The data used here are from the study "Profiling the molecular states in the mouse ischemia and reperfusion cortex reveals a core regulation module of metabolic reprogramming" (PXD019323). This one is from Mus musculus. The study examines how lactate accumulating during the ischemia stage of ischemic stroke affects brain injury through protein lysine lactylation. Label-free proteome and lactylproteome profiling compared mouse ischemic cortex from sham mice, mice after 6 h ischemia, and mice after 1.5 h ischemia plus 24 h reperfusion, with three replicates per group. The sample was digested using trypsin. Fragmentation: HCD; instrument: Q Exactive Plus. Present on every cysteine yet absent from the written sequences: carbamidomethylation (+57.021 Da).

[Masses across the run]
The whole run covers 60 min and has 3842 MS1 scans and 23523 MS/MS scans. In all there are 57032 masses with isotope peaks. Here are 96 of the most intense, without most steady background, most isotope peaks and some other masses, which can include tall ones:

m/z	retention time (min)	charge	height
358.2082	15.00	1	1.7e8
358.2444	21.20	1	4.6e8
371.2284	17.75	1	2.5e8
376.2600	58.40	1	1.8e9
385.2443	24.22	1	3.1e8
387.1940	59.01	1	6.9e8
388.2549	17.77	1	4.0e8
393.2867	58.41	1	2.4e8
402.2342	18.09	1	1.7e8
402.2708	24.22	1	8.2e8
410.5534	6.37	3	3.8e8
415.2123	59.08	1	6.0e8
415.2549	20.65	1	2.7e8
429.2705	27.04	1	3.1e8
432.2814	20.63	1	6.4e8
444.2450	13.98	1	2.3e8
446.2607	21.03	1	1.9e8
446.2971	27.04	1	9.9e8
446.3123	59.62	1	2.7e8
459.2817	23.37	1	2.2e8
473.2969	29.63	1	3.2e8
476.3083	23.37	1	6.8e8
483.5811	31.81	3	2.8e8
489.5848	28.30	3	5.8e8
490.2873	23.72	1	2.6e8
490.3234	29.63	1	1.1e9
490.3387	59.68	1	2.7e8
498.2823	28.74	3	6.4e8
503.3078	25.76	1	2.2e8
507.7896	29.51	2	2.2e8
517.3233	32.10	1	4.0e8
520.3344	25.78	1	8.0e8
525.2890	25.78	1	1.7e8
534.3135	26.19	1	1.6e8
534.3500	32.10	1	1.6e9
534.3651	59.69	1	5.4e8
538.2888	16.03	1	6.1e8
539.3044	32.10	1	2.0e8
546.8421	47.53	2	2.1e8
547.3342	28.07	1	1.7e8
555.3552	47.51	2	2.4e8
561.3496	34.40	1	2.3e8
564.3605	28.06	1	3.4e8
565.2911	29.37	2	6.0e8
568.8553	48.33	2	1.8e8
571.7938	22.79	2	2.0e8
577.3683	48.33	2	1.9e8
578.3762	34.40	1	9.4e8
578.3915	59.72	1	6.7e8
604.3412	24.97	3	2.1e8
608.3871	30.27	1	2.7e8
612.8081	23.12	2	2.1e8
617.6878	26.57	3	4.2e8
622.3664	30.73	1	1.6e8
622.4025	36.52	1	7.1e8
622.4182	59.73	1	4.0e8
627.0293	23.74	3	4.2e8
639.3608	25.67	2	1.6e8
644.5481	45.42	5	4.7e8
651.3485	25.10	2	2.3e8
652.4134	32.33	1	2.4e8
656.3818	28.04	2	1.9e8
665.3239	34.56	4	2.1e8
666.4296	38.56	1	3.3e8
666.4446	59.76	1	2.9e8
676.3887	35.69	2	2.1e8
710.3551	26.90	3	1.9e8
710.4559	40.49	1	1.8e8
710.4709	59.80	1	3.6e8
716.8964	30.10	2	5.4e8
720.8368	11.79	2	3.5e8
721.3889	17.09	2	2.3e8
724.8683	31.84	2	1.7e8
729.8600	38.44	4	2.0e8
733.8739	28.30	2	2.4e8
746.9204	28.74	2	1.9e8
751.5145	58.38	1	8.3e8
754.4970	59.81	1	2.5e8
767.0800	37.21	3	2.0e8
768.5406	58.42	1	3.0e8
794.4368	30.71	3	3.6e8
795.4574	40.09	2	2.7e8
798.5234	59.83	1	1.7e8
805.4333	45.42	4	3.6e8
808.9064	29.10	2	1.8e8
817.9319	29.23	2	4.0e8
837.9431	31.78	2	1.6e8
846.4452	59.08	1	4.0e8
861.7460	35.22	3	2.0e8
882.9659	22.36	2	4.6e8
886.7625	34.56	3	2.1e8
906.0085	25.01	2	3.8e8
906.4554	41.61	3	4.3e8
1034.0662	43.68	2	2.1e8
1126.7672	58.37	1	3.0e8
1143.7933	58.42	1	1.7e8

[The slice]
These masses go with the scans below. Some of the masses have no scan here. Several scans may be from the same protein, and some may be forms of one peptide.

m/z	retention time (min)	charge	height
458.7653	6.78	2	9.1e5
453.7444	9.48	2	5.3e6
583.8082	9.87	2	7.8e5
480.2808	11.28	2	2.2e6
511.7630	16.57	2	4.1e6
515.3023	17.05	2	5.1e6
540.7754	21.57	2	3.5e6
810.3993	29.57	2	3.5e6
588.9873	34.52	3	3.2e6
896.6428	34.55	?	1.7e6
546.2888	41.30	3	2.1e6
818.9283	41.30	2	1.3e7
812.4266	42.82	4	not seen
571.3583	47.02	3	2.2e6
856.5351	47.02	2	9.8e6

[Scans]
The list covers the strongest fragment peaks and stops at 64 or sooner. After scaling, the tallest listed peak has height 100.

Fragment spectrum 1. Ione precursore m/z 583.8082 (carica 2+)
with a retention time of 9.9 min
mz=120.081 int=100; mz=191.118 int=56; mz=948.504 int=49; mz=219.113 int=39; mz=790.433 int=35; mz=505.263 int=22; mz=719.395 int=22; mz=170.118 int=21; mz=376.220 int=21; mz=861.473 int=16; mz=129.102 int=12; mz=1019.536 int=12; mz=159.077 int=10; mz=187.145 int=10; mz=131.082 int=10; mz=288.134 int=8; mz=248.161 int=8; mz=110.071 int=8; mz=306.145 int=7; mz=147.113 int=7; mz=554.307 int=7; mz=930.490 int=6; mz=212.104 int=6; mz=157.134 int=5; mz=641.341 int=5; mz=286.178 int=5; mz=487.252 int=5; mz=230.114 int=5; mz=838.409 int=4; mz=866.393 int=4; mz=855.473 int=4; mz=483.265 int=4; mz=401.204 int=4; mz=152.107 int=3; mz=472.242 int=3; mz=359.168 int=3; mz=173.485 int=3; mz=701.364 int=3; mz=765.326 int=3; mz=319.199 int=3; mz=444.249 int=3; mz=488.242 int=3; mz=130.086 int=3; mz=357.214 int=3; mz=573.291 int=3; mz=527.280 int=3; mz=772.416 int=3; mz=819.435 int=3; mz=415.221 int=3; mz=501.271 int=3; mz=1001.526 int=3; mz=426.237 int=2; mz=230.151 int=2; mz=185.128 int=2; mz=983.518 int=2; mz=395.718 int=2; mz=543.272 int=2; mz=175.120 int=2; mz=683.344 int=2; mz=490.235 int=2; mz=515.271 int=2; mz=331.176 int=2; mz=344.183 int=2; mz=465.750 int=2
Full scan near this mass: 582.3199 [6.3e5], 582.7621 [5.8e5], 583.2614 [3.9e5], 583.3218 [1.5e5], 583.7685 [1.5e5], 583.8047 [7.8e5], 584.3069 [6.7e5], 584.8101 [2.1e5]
Peak labels: y1 +K = 147.113, y2 +T = 248.161, y3 +A = 319.199, y4 +G = 376.220, y5 +E = 505.263, y6 +K(hib) = 719.395, y7 +A = 790.433, y7++ = 395.718, y8 +A = 861.473, y9 +S = 948.504, y10 +A = 1019.536, b2 +FA = 219.113, b3 +S = 306.145, y1-H2O = 129.102, y1-NH3 = 130.086, y2-H2O = 230.151, y5-H2O = 487.252, y5-NH3 = 488.242, y7-H2O = 772.416, y9-H2O = 930.490, y9-H2O++ = 465.750, y10-H2O = 1001.526, y10-H2O++ = 501.271, b3-H2O = 288.134, b4-H2O = 359.168, a2 = 191.118, internal AS-CO = 131.082, internal AS = 159.077, internal ASA-H2O = 212.104, internal ASA = 230.114, internal AK(hib) = 286.178, internal K(hib)E = 344.183, internal AAK(hib) = 357.214, internal K(hib)EG = 401.204, internal AK(hib)E = 415.221, internal SAAK(hib) = 444.249, internal AK(hib)EG = 472.242, F immonium = 120.081
Putative peptide: FASAAK(hib)EGATK
Est. probability: 0.90
From: ADP-ribosylation factor GTPase-activating protein 1 (Arfgap1, Q9EPJ9)

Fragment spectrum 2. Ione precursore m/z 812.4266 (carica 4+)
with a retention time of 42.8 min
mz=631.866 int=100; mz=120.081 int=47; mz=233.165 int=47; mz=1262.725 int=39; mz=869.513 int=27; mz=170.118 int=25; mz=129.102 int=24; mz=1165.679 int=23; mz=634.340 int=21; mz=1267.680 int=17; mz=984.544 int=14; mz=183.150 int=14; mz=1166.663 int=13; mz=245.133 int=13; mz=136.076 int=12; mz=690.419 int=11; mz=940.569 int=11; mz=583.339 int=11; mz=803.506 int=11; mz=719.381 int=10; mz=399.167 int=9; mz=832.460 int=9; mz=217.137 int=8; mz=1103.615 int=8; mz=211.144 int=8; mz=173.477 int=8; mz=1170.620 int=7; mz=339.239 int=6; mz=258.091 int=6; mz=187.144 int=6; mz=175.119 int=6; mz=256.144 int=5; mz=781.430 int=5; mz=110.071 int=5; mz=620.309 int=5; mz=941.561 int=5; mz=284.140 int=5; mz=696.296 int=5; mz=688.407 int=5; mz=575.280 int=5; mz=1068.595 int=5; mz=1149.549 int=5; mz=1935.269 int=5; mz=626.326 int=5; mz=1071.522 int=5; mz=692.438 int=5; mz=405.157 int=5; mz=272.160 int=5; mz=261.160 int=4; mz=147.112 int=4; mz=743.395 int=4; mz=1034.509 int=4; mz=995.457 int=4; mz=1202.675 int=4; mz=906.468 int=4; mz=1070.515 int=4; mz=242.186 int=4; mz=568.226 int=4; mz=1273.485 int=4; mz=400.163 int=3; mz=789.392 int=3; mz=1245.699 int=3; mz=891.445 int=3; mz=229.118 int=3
Peak labels: y1 +R = 175.119, y5 = 690.419, y6 +L = 803.506, y7 +H = 940.569, y9 +PQ = 1165.679, y9++ = 583.339, y10 +P = 1262.725, y10++ = 631.866, y11++ +I = 688.407, y13++ +AD = 781.430, b2 +FI = 261.160, y10-NH3 = 1245.699, a2 = 233.165, internal IP-CO = 183.150, internal IP = 211.144, internal DI = 229.118, internal LK = 242.186, internal PC = 258.091, internal PLK = 339.239, internal PCF = 405.157, internal PCFY = 568.226, internal PLKPCF = 743.395, H immonium = 110.071, F immonium = 120.081, Y immonium = 136.076
Putative peptide: FIPLKPCFYQDFEADIPPQHLSLTK(hib)R
Est. probability: 0.35
From: Secretory carrier-associated membrane protein 5 (Scamp5, Q9JKD3), if the peptide is right

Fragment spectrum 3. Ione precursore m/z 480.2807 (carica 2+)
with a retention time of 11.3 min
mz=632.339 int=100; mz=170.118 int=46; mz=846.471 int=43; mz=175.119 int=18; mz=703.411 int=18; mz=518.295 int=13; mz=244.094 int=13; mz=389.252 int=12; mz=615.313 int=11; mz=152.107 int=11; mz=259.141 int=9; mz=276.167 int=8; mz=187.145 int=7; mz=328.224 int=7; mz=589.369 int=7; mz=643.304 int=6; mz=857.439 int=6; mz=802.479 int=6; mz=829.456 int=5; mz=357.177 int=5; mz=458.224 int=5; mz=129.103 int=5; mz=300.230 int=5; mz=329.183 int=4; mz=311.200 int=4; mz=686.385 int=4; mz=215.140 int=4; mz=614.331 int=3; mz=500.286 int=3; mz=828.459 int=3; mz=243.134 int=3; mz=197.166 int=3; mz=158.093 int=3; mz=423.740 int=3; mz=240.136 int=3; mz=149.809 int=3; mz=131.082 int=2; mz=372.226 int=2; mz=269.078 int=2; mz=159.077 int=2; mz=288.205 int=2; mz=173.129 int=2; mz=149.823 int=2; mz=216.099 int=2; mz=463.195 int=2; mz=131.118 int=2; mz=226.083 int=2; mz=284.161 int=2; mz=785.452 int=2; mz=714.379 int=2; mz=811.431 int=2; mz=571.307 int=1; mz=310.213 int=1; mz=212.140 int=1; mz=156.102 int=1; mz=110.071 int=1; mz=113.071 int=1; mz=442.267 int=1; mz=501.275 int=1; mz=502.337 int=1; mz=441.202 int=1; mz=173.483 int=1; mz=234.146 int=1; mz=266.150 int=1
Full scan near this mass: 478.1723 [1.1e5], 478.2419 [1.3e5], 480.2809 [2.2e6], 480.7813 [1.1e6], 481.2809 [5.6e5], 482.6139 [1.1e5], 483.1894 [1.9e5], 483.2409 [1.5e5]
Peak labels: y1 +R = 175.119, y2 +T = 276.167, y3 +I = 389.252, y4 +E = 518.295, y5 +N = 632.339, y6 +K(hib) = 846.471, y6++ = 423.740, b2 +LK(hib) = 328.224, b3 +N = 442.267, b4 +E = 571.307, y1-NH3 = 158.093, y2-NH3 = 259.141, y3-NH3 = 372.226, y4-H2O = 500.286, y5-H2O = 614.331, y5-NH3 = 615.313, y6-H2O = 828.459, b2-H2O = 310.213, b2-NH3 = 311.200, a2 = 300.230, internal IT-CO = 187.145, internal IT = 215.140, internal NE-CO = 216.099, internal NE-H2O = 226.083, internal EI = 243.134, internal NE = 244.094, internal K(hib)N = 329.183, internal NEI = 357.177, internal K(hib)NE = 458.224
Putative peptide: LK(hib)NEITR
Est. probability: 0.90
From: Cullin-associated NEDD8-dissociated protein 1 (Cand1, Q6ZQ38)

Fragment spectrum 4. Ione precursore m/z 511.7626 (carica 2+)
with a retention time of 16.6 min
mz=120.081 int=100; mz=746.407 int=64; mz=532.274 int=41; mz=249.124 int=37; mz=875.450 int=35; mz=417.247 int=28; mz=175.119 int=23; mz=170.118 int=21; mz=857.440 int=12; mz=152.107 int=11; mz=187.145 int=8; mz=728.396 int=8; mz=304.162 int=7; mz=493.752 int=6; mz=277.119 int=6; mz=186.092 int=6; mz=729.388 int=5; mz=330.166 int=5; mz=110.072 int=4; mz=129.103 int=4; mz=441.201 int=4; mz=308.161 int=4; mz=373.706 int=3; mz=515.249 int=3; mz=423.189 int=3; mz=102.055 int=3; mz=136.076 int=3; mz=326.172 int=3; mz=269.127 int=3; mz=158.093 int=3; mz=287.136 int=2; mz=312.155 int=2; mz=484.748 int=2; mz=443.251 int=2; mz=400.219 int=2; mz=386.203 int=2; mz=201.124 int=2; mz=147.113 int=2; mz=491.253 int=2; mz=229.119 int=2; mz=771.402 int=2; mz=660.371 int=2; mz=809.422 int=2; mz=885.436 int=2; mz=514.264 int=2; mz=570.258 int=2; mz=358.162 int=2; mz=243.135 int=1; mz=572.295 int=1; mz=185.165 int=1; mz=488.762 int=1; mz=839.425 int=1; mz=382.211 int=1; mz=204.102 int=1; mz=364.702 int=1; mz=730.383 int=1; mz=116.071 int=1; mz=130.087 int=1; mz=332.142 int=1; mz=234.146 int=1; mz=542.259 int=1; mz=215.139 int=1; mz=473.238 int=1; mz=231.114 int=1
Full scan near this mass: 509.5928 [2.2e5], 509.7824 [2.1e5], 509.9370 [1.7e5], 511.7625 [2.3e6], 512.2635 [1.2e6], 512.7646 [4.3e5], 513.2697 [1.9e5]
Peak labels: y1 +R = 175.119, y2 +E = 304.162, y3 +L = 417.247, y4 +D = 532.274, y5 +K(hib) = 746.407, y5++ = 373.706, y6 +E = 875.450, b2 +FE = 277.119, b3 +K(hib) = 491.253, y1-NH3 = 158.093, y2-NH3 = 287.136, y3-NH3 = 400.219, y4-H2O = 514.264, y4-NH3 = 515.249, y5-H2O = 728.396, y5-H2O++ = 364.702, y6-H2O = 857.440, b3-H2O = 473.238, a2 = 249.124, internal DL-CO = 201.124, internal LE-CO = 215.139, internal DL = 229.119, internal LE = 243.135, internal K(hib)D = 330.166, internal DLE = 358.162, internal K(hib)DL = 443.251, internal EK(hib)DL = 572.295, E immonium = 102.055, F immonium = 120.081
Putative peptide: FEK(hib)DLER
Est. probability: 0.90
From: V-type proton ATPase subunit D (Atp6v1d, P57746)

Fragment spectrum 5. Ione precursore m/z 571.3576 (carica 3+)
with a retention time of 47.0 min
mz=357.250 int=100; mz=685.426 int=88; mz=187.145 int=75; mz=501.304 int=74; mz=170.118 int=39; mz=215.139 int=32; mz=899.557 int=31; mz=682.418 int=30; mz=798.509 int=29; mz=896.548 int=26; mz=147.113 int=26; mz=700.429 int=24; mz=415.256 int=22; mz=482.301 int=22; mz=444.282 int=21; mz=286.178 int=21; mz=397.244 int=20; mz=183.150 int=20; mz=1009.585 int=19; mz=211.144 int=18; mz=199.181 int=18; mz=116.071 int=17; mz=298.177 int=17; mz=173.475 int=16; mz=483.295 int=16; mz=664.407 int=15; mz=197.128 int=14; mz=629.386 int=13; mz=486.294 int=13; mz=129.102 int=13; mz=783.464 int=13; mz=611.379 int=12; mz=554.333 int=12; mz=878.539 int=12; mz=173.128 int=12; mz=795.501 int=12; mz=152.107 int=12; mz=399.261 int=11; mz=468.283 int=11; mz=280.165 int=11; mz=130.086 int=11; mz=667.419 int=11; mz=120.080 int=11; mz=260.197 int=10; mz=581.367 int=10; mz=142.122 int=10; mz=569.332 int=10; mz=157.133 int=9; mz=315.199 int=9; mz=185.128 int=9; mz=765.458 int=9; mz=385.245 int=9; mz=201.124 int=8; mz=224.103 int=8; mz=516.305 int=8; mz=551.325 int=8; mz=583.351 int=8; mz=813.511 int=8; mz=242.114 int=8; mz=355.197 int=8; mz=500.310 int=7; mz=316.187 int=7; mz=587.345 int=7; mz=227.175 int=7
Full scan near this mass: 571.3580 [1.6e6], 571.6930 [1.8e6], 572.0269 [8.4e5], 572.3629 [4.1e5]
Peak labels: y1 +K = 147.113, y2 +L = 260.197, y3 +P = 357.250, y4 +S = 444.282, y5 +G = 501.304, y7 +IA = 685.426, y8 +L = 798.509, y9 +T = 899.557, b2 +LT = 215.139, b3 +T = 316.187, b4 +V = 415.256, b5 +K(hib) = 629.386, b5++ = 315.199, b6 +A = 700.429, b7 +L = 813.511, y1-H2O = 129.102, y1-NH3 = 130.086, y5-H2O = 483.295, y6-H2O = 554.333, y7-H2O = 667.419, b2-H2O = 197.128, b3-H2O = 298.177, b4-H2O = 397.244, b5-H2O = 611.379, b6-H2O = 682.418, b7-H2O = 795.501, b8-H2O = 896.548, a2 = 187.145, internal AL-CO = 157.133, internal TV-CO = 173.128, internal PL-CO = 183.150, internal AL = 185.128, internal LI-CO = 199.181, internal TV = 201.124, internal PL = 211.144, internal GSP-H2O = 224.103, internal LI = 227.175, internal GSP = 242.114, internal K(hib)A = 286.178, internal GSPL = 355.197, internal VK(hib)A = 385.245, internal K(hib)AL = 399.261, internal TVK(hib)A = 486.294, internal K(hib)ALT = 500.310, internal TTVK(hib) = 516.305
Putative peptide: LTTVK(hib)ALTLIAGSPLK
Est. probability: 0.90
From: Cullin-associated NEDD8-dissociated protein 1 (Cand1, Q6ZQ38)

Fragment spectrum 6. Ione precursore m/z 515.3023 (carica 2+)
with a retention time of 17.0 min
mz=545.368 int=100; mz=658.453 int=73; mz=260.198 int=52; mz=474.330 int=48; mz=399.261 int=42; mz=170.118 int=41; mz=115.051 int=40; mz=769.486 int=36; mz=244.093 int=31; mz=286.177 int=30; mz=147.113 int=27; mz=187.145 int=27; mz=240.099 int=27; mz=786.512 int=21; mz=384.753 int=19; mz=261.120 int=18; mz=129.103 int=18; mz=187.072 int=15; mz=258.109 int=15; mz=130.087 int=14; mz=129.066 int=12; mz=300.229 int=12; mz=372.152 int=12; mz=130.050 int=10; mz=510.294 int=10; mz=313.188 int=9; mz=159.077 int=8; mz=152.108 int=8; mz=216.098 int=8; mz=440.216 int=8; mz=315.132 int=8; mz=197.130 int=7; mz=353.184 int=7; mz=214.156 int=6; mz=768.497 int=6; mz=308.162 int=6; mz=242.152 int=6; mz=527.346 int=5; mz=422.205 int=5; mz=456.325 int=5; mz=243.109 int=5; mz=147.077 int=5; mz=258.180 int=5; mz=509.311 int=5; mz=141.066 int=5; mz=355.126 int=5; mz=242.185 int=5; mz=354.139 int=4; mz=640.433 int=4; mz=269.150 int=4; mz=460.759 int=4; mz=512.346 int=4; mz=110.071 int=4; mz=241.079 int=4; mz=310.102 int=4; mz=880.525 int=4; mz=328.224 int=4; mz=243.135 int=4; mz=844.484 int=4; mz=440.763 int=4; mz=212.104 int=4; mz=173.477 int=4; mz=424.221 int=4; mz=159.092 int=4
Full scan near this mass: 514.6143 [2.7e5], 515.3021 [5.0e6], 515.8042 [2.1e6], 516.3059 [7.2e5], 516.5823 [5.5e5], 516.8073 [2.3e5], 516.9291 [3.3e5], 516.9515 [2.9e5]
Peak labels: y1 +K = 147.113, y2 +L = 260.198, y3 +K(hib) = 474.330, y4 +A = 545.368, y5 +L = 658.453, y6 +Q = 786.512, b2 +GG = 115.051, b3 +E = 244.093, b4 +Q = 372.152, y1-H2O = 129.103, y1-NH3 = 130.087, y2-H2O = 242.185, y6-NH3 = 769.486, b4-H2O = 354.139, b4-NH3 = 355.126, a3 = 216.098, internal GE-CO = 159.077, internal GE = 187.072, internal QL-CO = 214.156, internal EQ-H2O = 240.099, internal QL = 242.152, internal EQ = 258.109, internal AK(hib)-CO = 258.180, internal AK(hib) = 286.177, internal K(hib)L-CO = 300.229, internal QLA = 313.188, internal GEQ = 315.132, internal K(hib)L = 328.224, internal LAK(hib) = 399.261, internal LAK(hib)L = 512.346
Putative peptide: GGEQLAK(hib)LK
Est. probability: 0.90
From: V-type proton ATPase subunit D (Atp6v1d, P57746)

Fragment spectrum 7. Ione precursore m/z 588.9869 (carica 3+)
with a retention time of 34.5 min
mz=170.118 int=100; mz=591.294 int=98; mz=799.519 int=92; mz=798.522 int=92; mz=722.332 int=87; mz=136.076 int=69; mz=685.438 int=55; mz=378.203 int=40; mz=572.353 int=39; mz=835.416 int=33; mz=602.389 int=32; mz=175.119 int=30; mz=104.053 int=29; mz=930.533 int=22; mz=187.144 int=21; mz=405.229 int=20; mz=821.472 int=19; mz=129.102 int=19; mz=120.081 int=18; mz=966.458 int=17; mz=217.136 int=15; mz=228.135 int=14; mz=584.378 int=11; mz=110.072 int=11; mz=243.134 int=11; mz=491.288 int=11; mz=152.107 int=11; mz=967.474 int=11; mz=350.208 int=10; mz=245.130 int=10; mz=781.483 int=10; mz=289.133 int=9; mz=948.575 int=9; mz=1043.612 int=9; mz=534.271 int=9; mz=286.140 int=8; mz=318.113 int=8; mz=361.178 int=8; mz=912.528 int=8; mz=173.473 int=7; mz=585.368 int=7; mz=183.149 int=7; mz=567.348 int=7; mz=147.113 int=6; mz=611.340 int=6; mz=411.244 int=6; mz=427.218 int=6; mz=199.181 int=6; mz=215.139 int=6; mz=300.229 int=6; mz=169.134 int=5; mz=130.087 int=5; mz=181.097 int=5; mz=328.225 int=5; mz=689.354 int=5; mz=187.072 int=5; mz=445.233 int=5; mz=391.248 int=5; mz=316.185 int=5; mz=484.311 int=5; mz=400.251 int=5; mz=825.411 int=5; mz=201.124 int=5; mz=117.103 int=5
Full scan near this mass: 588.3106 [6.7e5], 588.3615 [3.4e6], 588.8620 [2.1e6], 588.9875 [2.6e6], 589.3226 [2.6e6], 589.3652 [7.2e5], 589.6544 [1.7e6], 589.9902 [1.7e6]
Peak labels: y1 +R = 175.119, y3 +VM = 405.229, y4 +E = 534.271, y5 +G = 591.294, y6 +M = 722.332, y7 +L = 835.416, y8 +M = 966.458, b4 = 484.311, b5 +T = 585.368, b6++ +K(hib) = 400.251, b7 +M = 930.533, b8 +L = 1043.612, y2-NH3 = 289.133, b3-H2O++ = 169.134, b5-H2O = 567.348, b6-H2O = 781.483, b6-H2O++ = 391.248, b7-H2O = 912.528, internal GEV = 286.140, internal MGE = 318.113, internal ETK(hib)-H2O = 427.218, internal ETK(hib) = 445.233, M immonium = 104.053
Putative peptide: KIIETK(hib)MLMGEVMR
Est. probability: 0.90
From: V-type proton ATPase subunit D (Atp6v1d, P57746)

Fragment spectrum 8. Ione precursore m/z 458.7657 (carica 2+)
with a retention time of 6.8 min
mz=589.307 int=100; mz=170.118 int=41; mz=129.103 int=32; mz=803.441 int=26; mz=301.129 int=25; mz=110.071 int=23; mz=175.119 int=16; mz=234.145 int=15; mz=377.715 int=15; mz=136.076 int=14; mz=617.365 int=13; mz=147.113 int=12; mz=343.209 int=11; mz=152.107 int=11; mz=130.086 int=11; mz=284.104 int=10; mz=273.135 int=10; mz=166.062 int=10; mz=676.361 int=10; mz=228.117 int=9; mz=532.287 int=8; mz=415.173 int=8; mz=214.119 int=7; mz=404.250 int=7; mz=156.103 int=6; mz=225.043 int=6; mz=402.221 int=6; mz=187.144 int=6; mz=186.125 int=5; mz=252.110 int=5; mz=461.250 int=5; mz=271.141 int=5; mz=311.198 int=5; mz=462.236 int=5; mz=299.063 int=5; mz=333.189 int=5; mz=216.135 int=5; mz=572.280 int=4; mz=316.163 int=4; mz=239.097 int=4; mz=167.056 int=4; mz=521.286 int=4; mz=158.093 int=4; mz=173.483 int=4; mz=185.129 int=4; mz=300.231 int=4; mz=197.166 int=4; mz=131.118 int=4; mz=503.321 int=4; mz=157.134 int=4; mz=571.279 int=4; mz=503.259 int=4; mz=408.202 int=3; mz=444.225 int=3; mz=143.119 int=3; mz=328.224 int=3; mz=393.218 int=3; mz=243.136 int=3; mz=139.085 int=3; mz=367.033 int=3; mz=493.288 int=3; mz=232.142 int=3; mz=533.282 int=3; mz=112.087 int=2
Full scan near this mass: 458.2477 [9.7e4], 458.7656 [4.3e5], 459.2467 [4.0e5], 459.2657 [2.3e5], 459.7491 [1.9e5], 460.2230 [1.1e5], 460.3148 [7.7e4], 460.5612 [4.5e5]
Peak labels: y1 +R = 175.119, y2 +G = 232.142, y3 +T = 333.189, y4 +Q = 461.250, y5 +A = 532.287, y6 +G = 589.307, y7 +K(hib) = 803.441, y7++ = 402.221, b2 +LK(hib) = 328.224, y1-NH3 = 158.093, y3-NH3 = 316.163, y4-NH3 = 444.225, y6-NH3 = 572.280, y7-H2O++ = 393.218, b2-NH3 = 311.198, a2 = 300.231, R-NH3 immonium = 112.087
Putative peptide: LK(hib)GAQTGR
Est. probability: 0.90
From: V-type proton ATPase subunit D (Atp6v1d, P57746)

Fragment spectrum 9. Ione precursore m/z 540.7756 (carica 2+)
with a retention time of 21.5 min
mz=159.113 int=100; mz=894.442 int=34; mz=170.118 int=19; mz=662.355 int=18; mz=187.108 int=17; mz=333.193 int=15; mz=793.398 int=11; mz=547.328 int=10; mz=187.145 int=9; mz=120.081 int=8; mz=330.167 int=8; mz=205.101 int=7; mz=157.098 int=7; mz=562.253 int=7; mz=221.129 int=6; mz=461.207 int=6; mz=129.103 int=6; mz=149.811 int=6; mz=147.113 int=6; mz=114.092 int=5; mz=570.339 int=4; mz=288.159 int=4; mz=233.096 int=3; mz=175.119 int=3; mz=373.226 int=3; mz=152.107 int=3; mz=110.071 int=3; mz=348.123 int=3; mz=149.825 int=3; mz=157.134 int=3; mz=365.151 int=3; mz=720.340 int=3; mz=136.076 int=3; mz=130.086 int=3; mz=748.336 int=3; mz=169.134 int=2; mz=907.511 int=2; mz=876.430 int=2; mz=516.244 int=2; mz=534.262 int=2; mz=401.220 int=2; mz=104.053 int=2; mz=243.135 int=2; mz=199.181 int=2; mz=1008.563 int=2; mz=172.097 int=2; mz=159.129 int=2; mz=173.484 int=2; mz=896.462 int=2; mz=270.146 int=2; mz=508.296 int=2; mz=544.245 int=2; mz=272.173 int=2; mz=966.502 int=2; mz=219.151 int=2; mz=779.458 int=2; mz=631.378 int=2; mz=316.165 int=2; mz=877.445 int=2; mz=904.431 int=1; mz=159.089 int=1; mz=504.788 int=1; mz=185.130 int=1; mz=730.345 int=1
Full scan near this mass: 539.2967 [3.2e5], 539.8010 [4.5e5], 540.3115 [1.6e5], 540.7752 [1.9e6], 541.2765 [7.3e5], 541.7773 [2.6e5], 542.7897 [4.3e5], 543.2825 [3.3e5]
Peak labels: y1 +K = 147.113, y2 +W = 333.193, y3 +K(hib) = 547.328, y4 +D = 662.355, y5 +M = 793.398, y6 +T = 894.442, b2 +SV = 187.108, b3 +T = 288.159, y1-H2O = 129.103, y1-NH3 = 130.086, y2-NH3 = 316.165, y6-H2O = 876.430, b3-H2O = 270.146, b6-H2O = 730.345, a2 = 159.113, internal TM-CO = 205.101, internal TM = 233.096, internal DK(hib) = 330.167, internal TMD = 348.123, internal K(hib)W-CO = 373.226, internal K(hib)W = 401.220, internal MDK(hib) = 461.207, internal DK(hib)W = 516.244, internal TMDK(hib) = 562.253, M immonium = 104.053, W immonium = 159.089
Putative peptide: SVTMDK(hib)WK
Est. probability: 0.90
From: ADP-ribosylation factor GTPase-activating protein 1 (Arfgap1, Q9EPJ9)

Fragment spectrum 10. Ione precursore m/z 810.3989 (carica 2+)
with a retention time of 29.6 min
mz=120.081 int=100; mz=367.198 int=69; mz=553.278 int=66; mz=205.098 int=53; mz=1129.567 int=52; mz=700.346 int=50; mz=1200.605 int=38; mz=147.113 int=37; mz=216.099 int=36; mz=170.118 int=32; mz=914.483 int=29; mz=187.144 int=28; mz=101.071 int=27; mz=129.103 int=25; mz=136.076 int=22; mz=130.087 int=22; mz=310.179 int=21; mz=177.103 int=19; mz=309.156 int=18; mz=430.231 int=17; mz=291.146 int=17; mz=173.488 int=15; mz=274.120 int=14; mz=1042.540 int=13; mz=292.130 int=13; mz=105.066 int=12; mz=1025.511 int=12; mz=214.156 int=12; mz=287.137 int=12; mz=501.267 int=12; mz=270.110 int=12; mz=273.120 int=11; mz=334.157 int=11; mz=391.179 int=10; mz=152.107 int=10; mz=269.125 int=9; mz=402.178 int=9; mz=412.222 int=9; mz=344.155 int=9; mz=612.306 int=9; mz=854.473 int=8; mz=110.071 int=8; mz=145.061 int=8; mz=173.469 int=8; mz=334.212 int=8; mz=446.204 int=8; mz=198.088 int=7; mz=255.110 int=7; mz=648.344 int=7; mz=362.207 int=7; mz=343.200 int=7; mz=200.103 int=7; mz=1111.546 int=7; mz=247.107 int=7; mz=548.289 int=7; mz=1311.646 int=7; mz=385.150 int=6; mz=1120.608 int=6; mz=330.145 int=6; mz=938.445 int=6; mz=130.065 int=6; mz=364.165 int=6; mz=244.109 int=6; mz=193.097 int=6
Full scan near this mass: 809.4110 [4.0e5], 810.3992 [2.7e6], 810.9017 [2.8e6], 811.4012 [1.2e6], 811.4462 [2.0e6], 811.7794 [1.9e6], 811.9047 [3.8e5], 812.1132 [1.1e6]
Peak labels: y1 +K = 147.113, y2 +Y = 310.179, y3 +G = 367.198, y4 +W = 553.278, y5 +F = 700.346, y6 +K(hib) = 914.483, y7 +Q = 1042.540, y8 +S = 1129.567, y9 +A = 1200.605, b2 +FG = 205.098, b3 +S = 292.130, y1-H2O = 129.103, y1-NH3 = 130.087, y7-NH3 = 1025.511, y10-NH3 = 1311.646, b3-H2O = 274.120, b4-H2O = 402.178, a2 = 177.103, internal GS = 145.061, internal SQ-H2O = 198.088, internal QA = 200.103, internal SQ = 216.099, internal WG = 244.109, internal GSQ-H2O = 255.110, internal SQA-H2O = 269.125, internal GSQ = 273.120, internal SQA = 287.137, internal FW = 334.157, internal K(hib)F-CO = 334.212, internal QK(hib) = 343.200, internal GSQA = 344.155, internal K(hib)F = 362.207, internal FWG = 391.179, internal SQK(hib)-H2O = 412.222, internal SQK(hib) = 430.231, internal ASQK(hib) = 501.267, internal K(hib)FW = 548.289, Q immonium = 101.071, F immonium = 120.081, Y immonium = 136.076
Putative peptide: FGSQASQK(hib)FWGYK
Est. probability: 0.90
From: a variant or close relative of ADP-ribosylation factor GTPase-activating protein 1 (Arfgap1, Q9EPJ9)

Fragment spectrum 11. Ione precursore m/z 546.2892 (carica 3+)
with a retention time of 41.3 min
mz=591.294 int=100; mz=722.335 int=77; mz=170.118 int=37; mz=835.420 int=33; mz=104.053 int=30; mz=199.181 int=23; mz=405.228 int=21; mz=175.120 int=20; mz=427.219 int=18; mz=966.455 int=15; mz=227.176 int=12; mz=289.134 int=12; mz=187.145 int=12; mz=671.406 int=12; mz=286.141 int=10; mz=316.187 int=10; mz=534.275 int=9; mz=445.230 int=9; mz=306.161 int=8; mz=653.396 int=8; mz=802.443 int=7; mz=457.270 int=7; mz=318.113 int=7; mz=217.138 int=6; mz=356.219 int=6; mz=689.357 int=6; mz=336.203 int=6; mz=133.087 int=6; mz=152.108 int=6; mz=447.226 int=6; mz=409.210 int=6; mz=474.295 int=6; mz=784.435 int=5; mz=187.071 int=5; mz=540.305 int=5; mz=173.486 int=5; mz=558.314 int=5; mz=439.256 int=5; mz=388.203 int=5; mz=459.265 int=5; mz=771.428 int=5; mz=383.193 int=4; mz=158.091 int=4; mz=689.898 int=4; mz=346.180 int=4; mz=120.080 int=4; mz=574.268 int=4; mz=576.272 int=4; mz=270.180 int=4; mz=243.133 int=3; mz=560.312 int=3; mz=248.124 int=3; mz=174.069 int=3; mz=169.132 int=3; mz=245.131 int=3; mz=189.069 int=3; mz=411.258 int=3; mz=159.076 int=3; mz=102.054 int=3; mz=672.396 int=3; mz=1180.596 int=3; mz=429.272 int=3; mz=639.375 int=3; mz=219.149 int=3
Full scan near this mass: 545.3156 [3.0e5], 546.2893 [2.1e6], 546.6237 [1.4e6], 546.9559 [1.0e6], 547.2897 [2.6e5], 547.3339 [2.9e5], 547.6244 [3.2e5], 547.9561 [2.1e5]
Relative to scan 7, the neutral mass is about 128.09 Da lighter. Recurring here: that scan's y1, y3, y4, y5, y6, y7 and y8. Moved by the same mass, divided by the ion's charge: that scan's b4 to 356.219 (b3 here), b5 to 457.270 (b4 here), b6++ to 336.203 (b5++ here), b7 to 802.443 (b6 here).
Peak labels: y1 +R = 175.120, y2 +M = 306.161, y3 +V = 405.228, y4 +E = 534.275, y5 +G = 591.294, y6 +M = 722.335, y7 +L = 835.420, y8 +M = 966.455, y9 +K(hib) = 1180.596, b2 +II = 227.176, b3 +E = 356.219, b4 +T = 457.270, b5 +K(hib) = 671.406, b5++ = 336.203, b6 +M = 802.443, y1-NH3 = 158.091, y2-NH3 = 289.134, y3-NH3 = 388.203, y5-NH3 = 574.268, y7-H2O++ = 409.210, b4-H2O = 439.256, b5-H2O = 653.396, b6-H2O = 784.435, a2 = 199.181, a4 = 429.272, internal GE-CO = 159.076, internal GE = 187.071, internal MG = 189.069, internal ML-CO = 217.138, internal IE = 243.133, internal ML = 245.131, internal GEV = 286.141, internal TK(hib) = 316.187, internal MGE = 318.113, internal K(hib)M = 346.180, internal ETK(hib)-H2O = 427.219, internal ETK(hib) = 445.230, internal TK(hib)M = 447.226, internal K(hib)ML = 459.265, internal IETK(hib) = 558.314, internal TK(hib)ML = 560.312, internal ETK(hib)M = 576.272, E immonium = 102.054, M immonium = 104.053
Putative peptide: IIETK(hib)MLMGEVMR
Est. probability: 0.90
From: V-type proton ATPase subunit D (Atp6v1d, P57746)

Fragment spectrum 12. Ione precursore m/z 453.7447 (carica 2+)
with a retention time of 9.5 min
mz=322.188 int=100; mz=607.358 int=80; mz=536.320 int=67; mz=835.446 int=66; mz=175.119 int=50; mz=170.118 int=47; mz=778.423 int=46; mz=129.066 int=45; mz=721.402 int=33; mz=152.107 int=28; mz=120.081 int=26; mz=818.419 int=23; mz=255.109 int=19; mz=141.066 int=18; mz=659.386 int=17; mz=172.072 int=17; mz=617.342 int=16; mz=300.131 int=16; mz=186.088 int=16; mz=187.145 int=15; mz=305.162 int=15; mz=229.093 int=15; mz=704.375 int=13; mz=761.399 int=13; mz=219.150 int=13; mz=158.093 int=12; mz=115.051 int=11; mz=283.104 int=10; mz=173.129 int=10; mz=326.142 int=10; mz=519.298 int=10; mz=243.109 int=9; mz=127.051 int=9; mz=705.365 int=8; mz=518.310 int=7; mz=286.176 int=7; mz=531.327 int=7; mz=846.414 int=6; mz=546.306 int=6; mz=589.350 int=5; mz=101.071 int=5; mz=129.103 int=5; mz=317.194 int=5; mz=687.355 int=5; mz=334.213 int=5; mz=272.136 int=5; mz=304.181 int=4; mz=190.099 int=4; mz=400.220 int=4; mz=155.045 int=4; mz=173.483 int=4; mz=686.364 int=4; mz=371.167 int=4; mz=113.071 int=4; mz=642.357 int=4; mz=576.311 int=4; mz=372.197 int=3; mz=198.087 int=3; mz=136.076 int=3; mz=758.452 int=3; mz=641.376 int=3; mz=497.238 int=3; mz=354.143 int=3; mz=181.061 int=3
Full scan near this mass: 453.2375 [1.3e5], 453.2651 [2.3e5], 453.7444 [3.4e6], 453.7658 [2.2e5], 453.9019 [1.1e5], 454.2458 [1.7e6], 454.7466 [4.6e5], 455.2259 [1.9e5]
Peak labels: y1 +R = 175.119, y2 +F = 322.188, y3 +K(hib) = 536.320, y4 +A = 607.358, y4++ = 304.181, y5 +N = 721.402, y6 +G = 778.423, y7 +G = 835.446, b2 +AG = 129.066, b3 +G = 186.088, b4 +N = 300.131, b5 +A = 371.167, y2-NH3 = 305.162, y3-H2O = 518.310, y3-NH3 = 519.298, y4-H2O = 589.350, y5-NH3 = 704.375, y6-NH3 = 761.399, y7-NH3 = 818.419, b4-NH3 = 283.104, b5-NH3 = 354.143, a2 = 101.071, a3 = 158.093, a4 = 272.136, internal GG = 115.051, internal GN = 172.072, internal GGN = 229.093, internal GNA = 243.109, internal AK(hib) = 286.176, internal NAK(hib) = 400.220, F immonium = 120.081
Putative peptide: AGGNAK(hib)FR
Est. probability: 0.90
From: ADP-ribosylation factor GTPase-activating protein 1 (Arfgap1, Q9EPJ9)

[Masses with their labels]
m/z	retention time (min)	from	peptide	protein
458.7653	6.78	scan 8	LK(hib)GAQTGR	Atp6v1d
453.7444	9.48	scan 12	AGGNAK(hib)FR	Arfgap1
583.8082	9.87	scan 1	FASAAK(hib)EGATK	Arfgap1
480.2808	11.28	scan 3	LK(hib)NEITR	Cand1
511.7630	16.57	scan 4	FEK(hib)DLER	Atp6v1d
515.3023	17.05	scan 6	GGEQLAK(hib)LK	Atp6v1d
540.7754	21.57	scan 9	SVTMDK(hib)WK	Arfgap1
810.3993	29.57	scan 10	FGSQASQK(hib)FWGYK	a variant or close relative of Arfgap1
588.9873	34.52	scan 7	KIIETK(hib)MLMGEVMR	Atp6v1d
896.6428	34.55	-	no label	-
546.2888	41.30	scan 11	IIETK(hib)MLMGEVMR	Atp6v1d
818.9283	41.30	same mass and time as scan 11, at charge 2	IIETK(hib)MLMGEVMR	Atp6v1d
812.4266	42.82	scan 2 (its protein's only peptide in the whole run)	FIPLKPCFYQDFEADIPPQHLSLTK(hib)R (only a guess)	Scamp5, if the peptide is right (rests on one peptide)
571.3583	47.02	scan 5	LTTVK(hib)ALTLIAGSPLK	Cand1
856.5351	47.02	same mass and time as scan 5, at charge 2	LTTVK(hib)ALTLIAGSPLK	Cand1

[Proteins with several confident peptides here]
- Scans 1, 9, 10 and 12: 4 peptides of ADP-ribosylation factor GTPase-activating protein 1 (Arfgap1, Q9EPJ9) or of its close relatives.
- Scans 3 and 5: 2 peptides of Cullin-associated NEDD8-dissociated protein 1 (Cand1, Q6ZQ38). These scans cover residues 619-641 of its 1230 residues.
- Scans 4, 6, 7, 8 and 11: 5 peptides of V-type proton ATPase subunit D (Atp6v1d, P57746). These scans cover residues 23-30, 50-63, 127-135 and 216-222 of its 247 residues.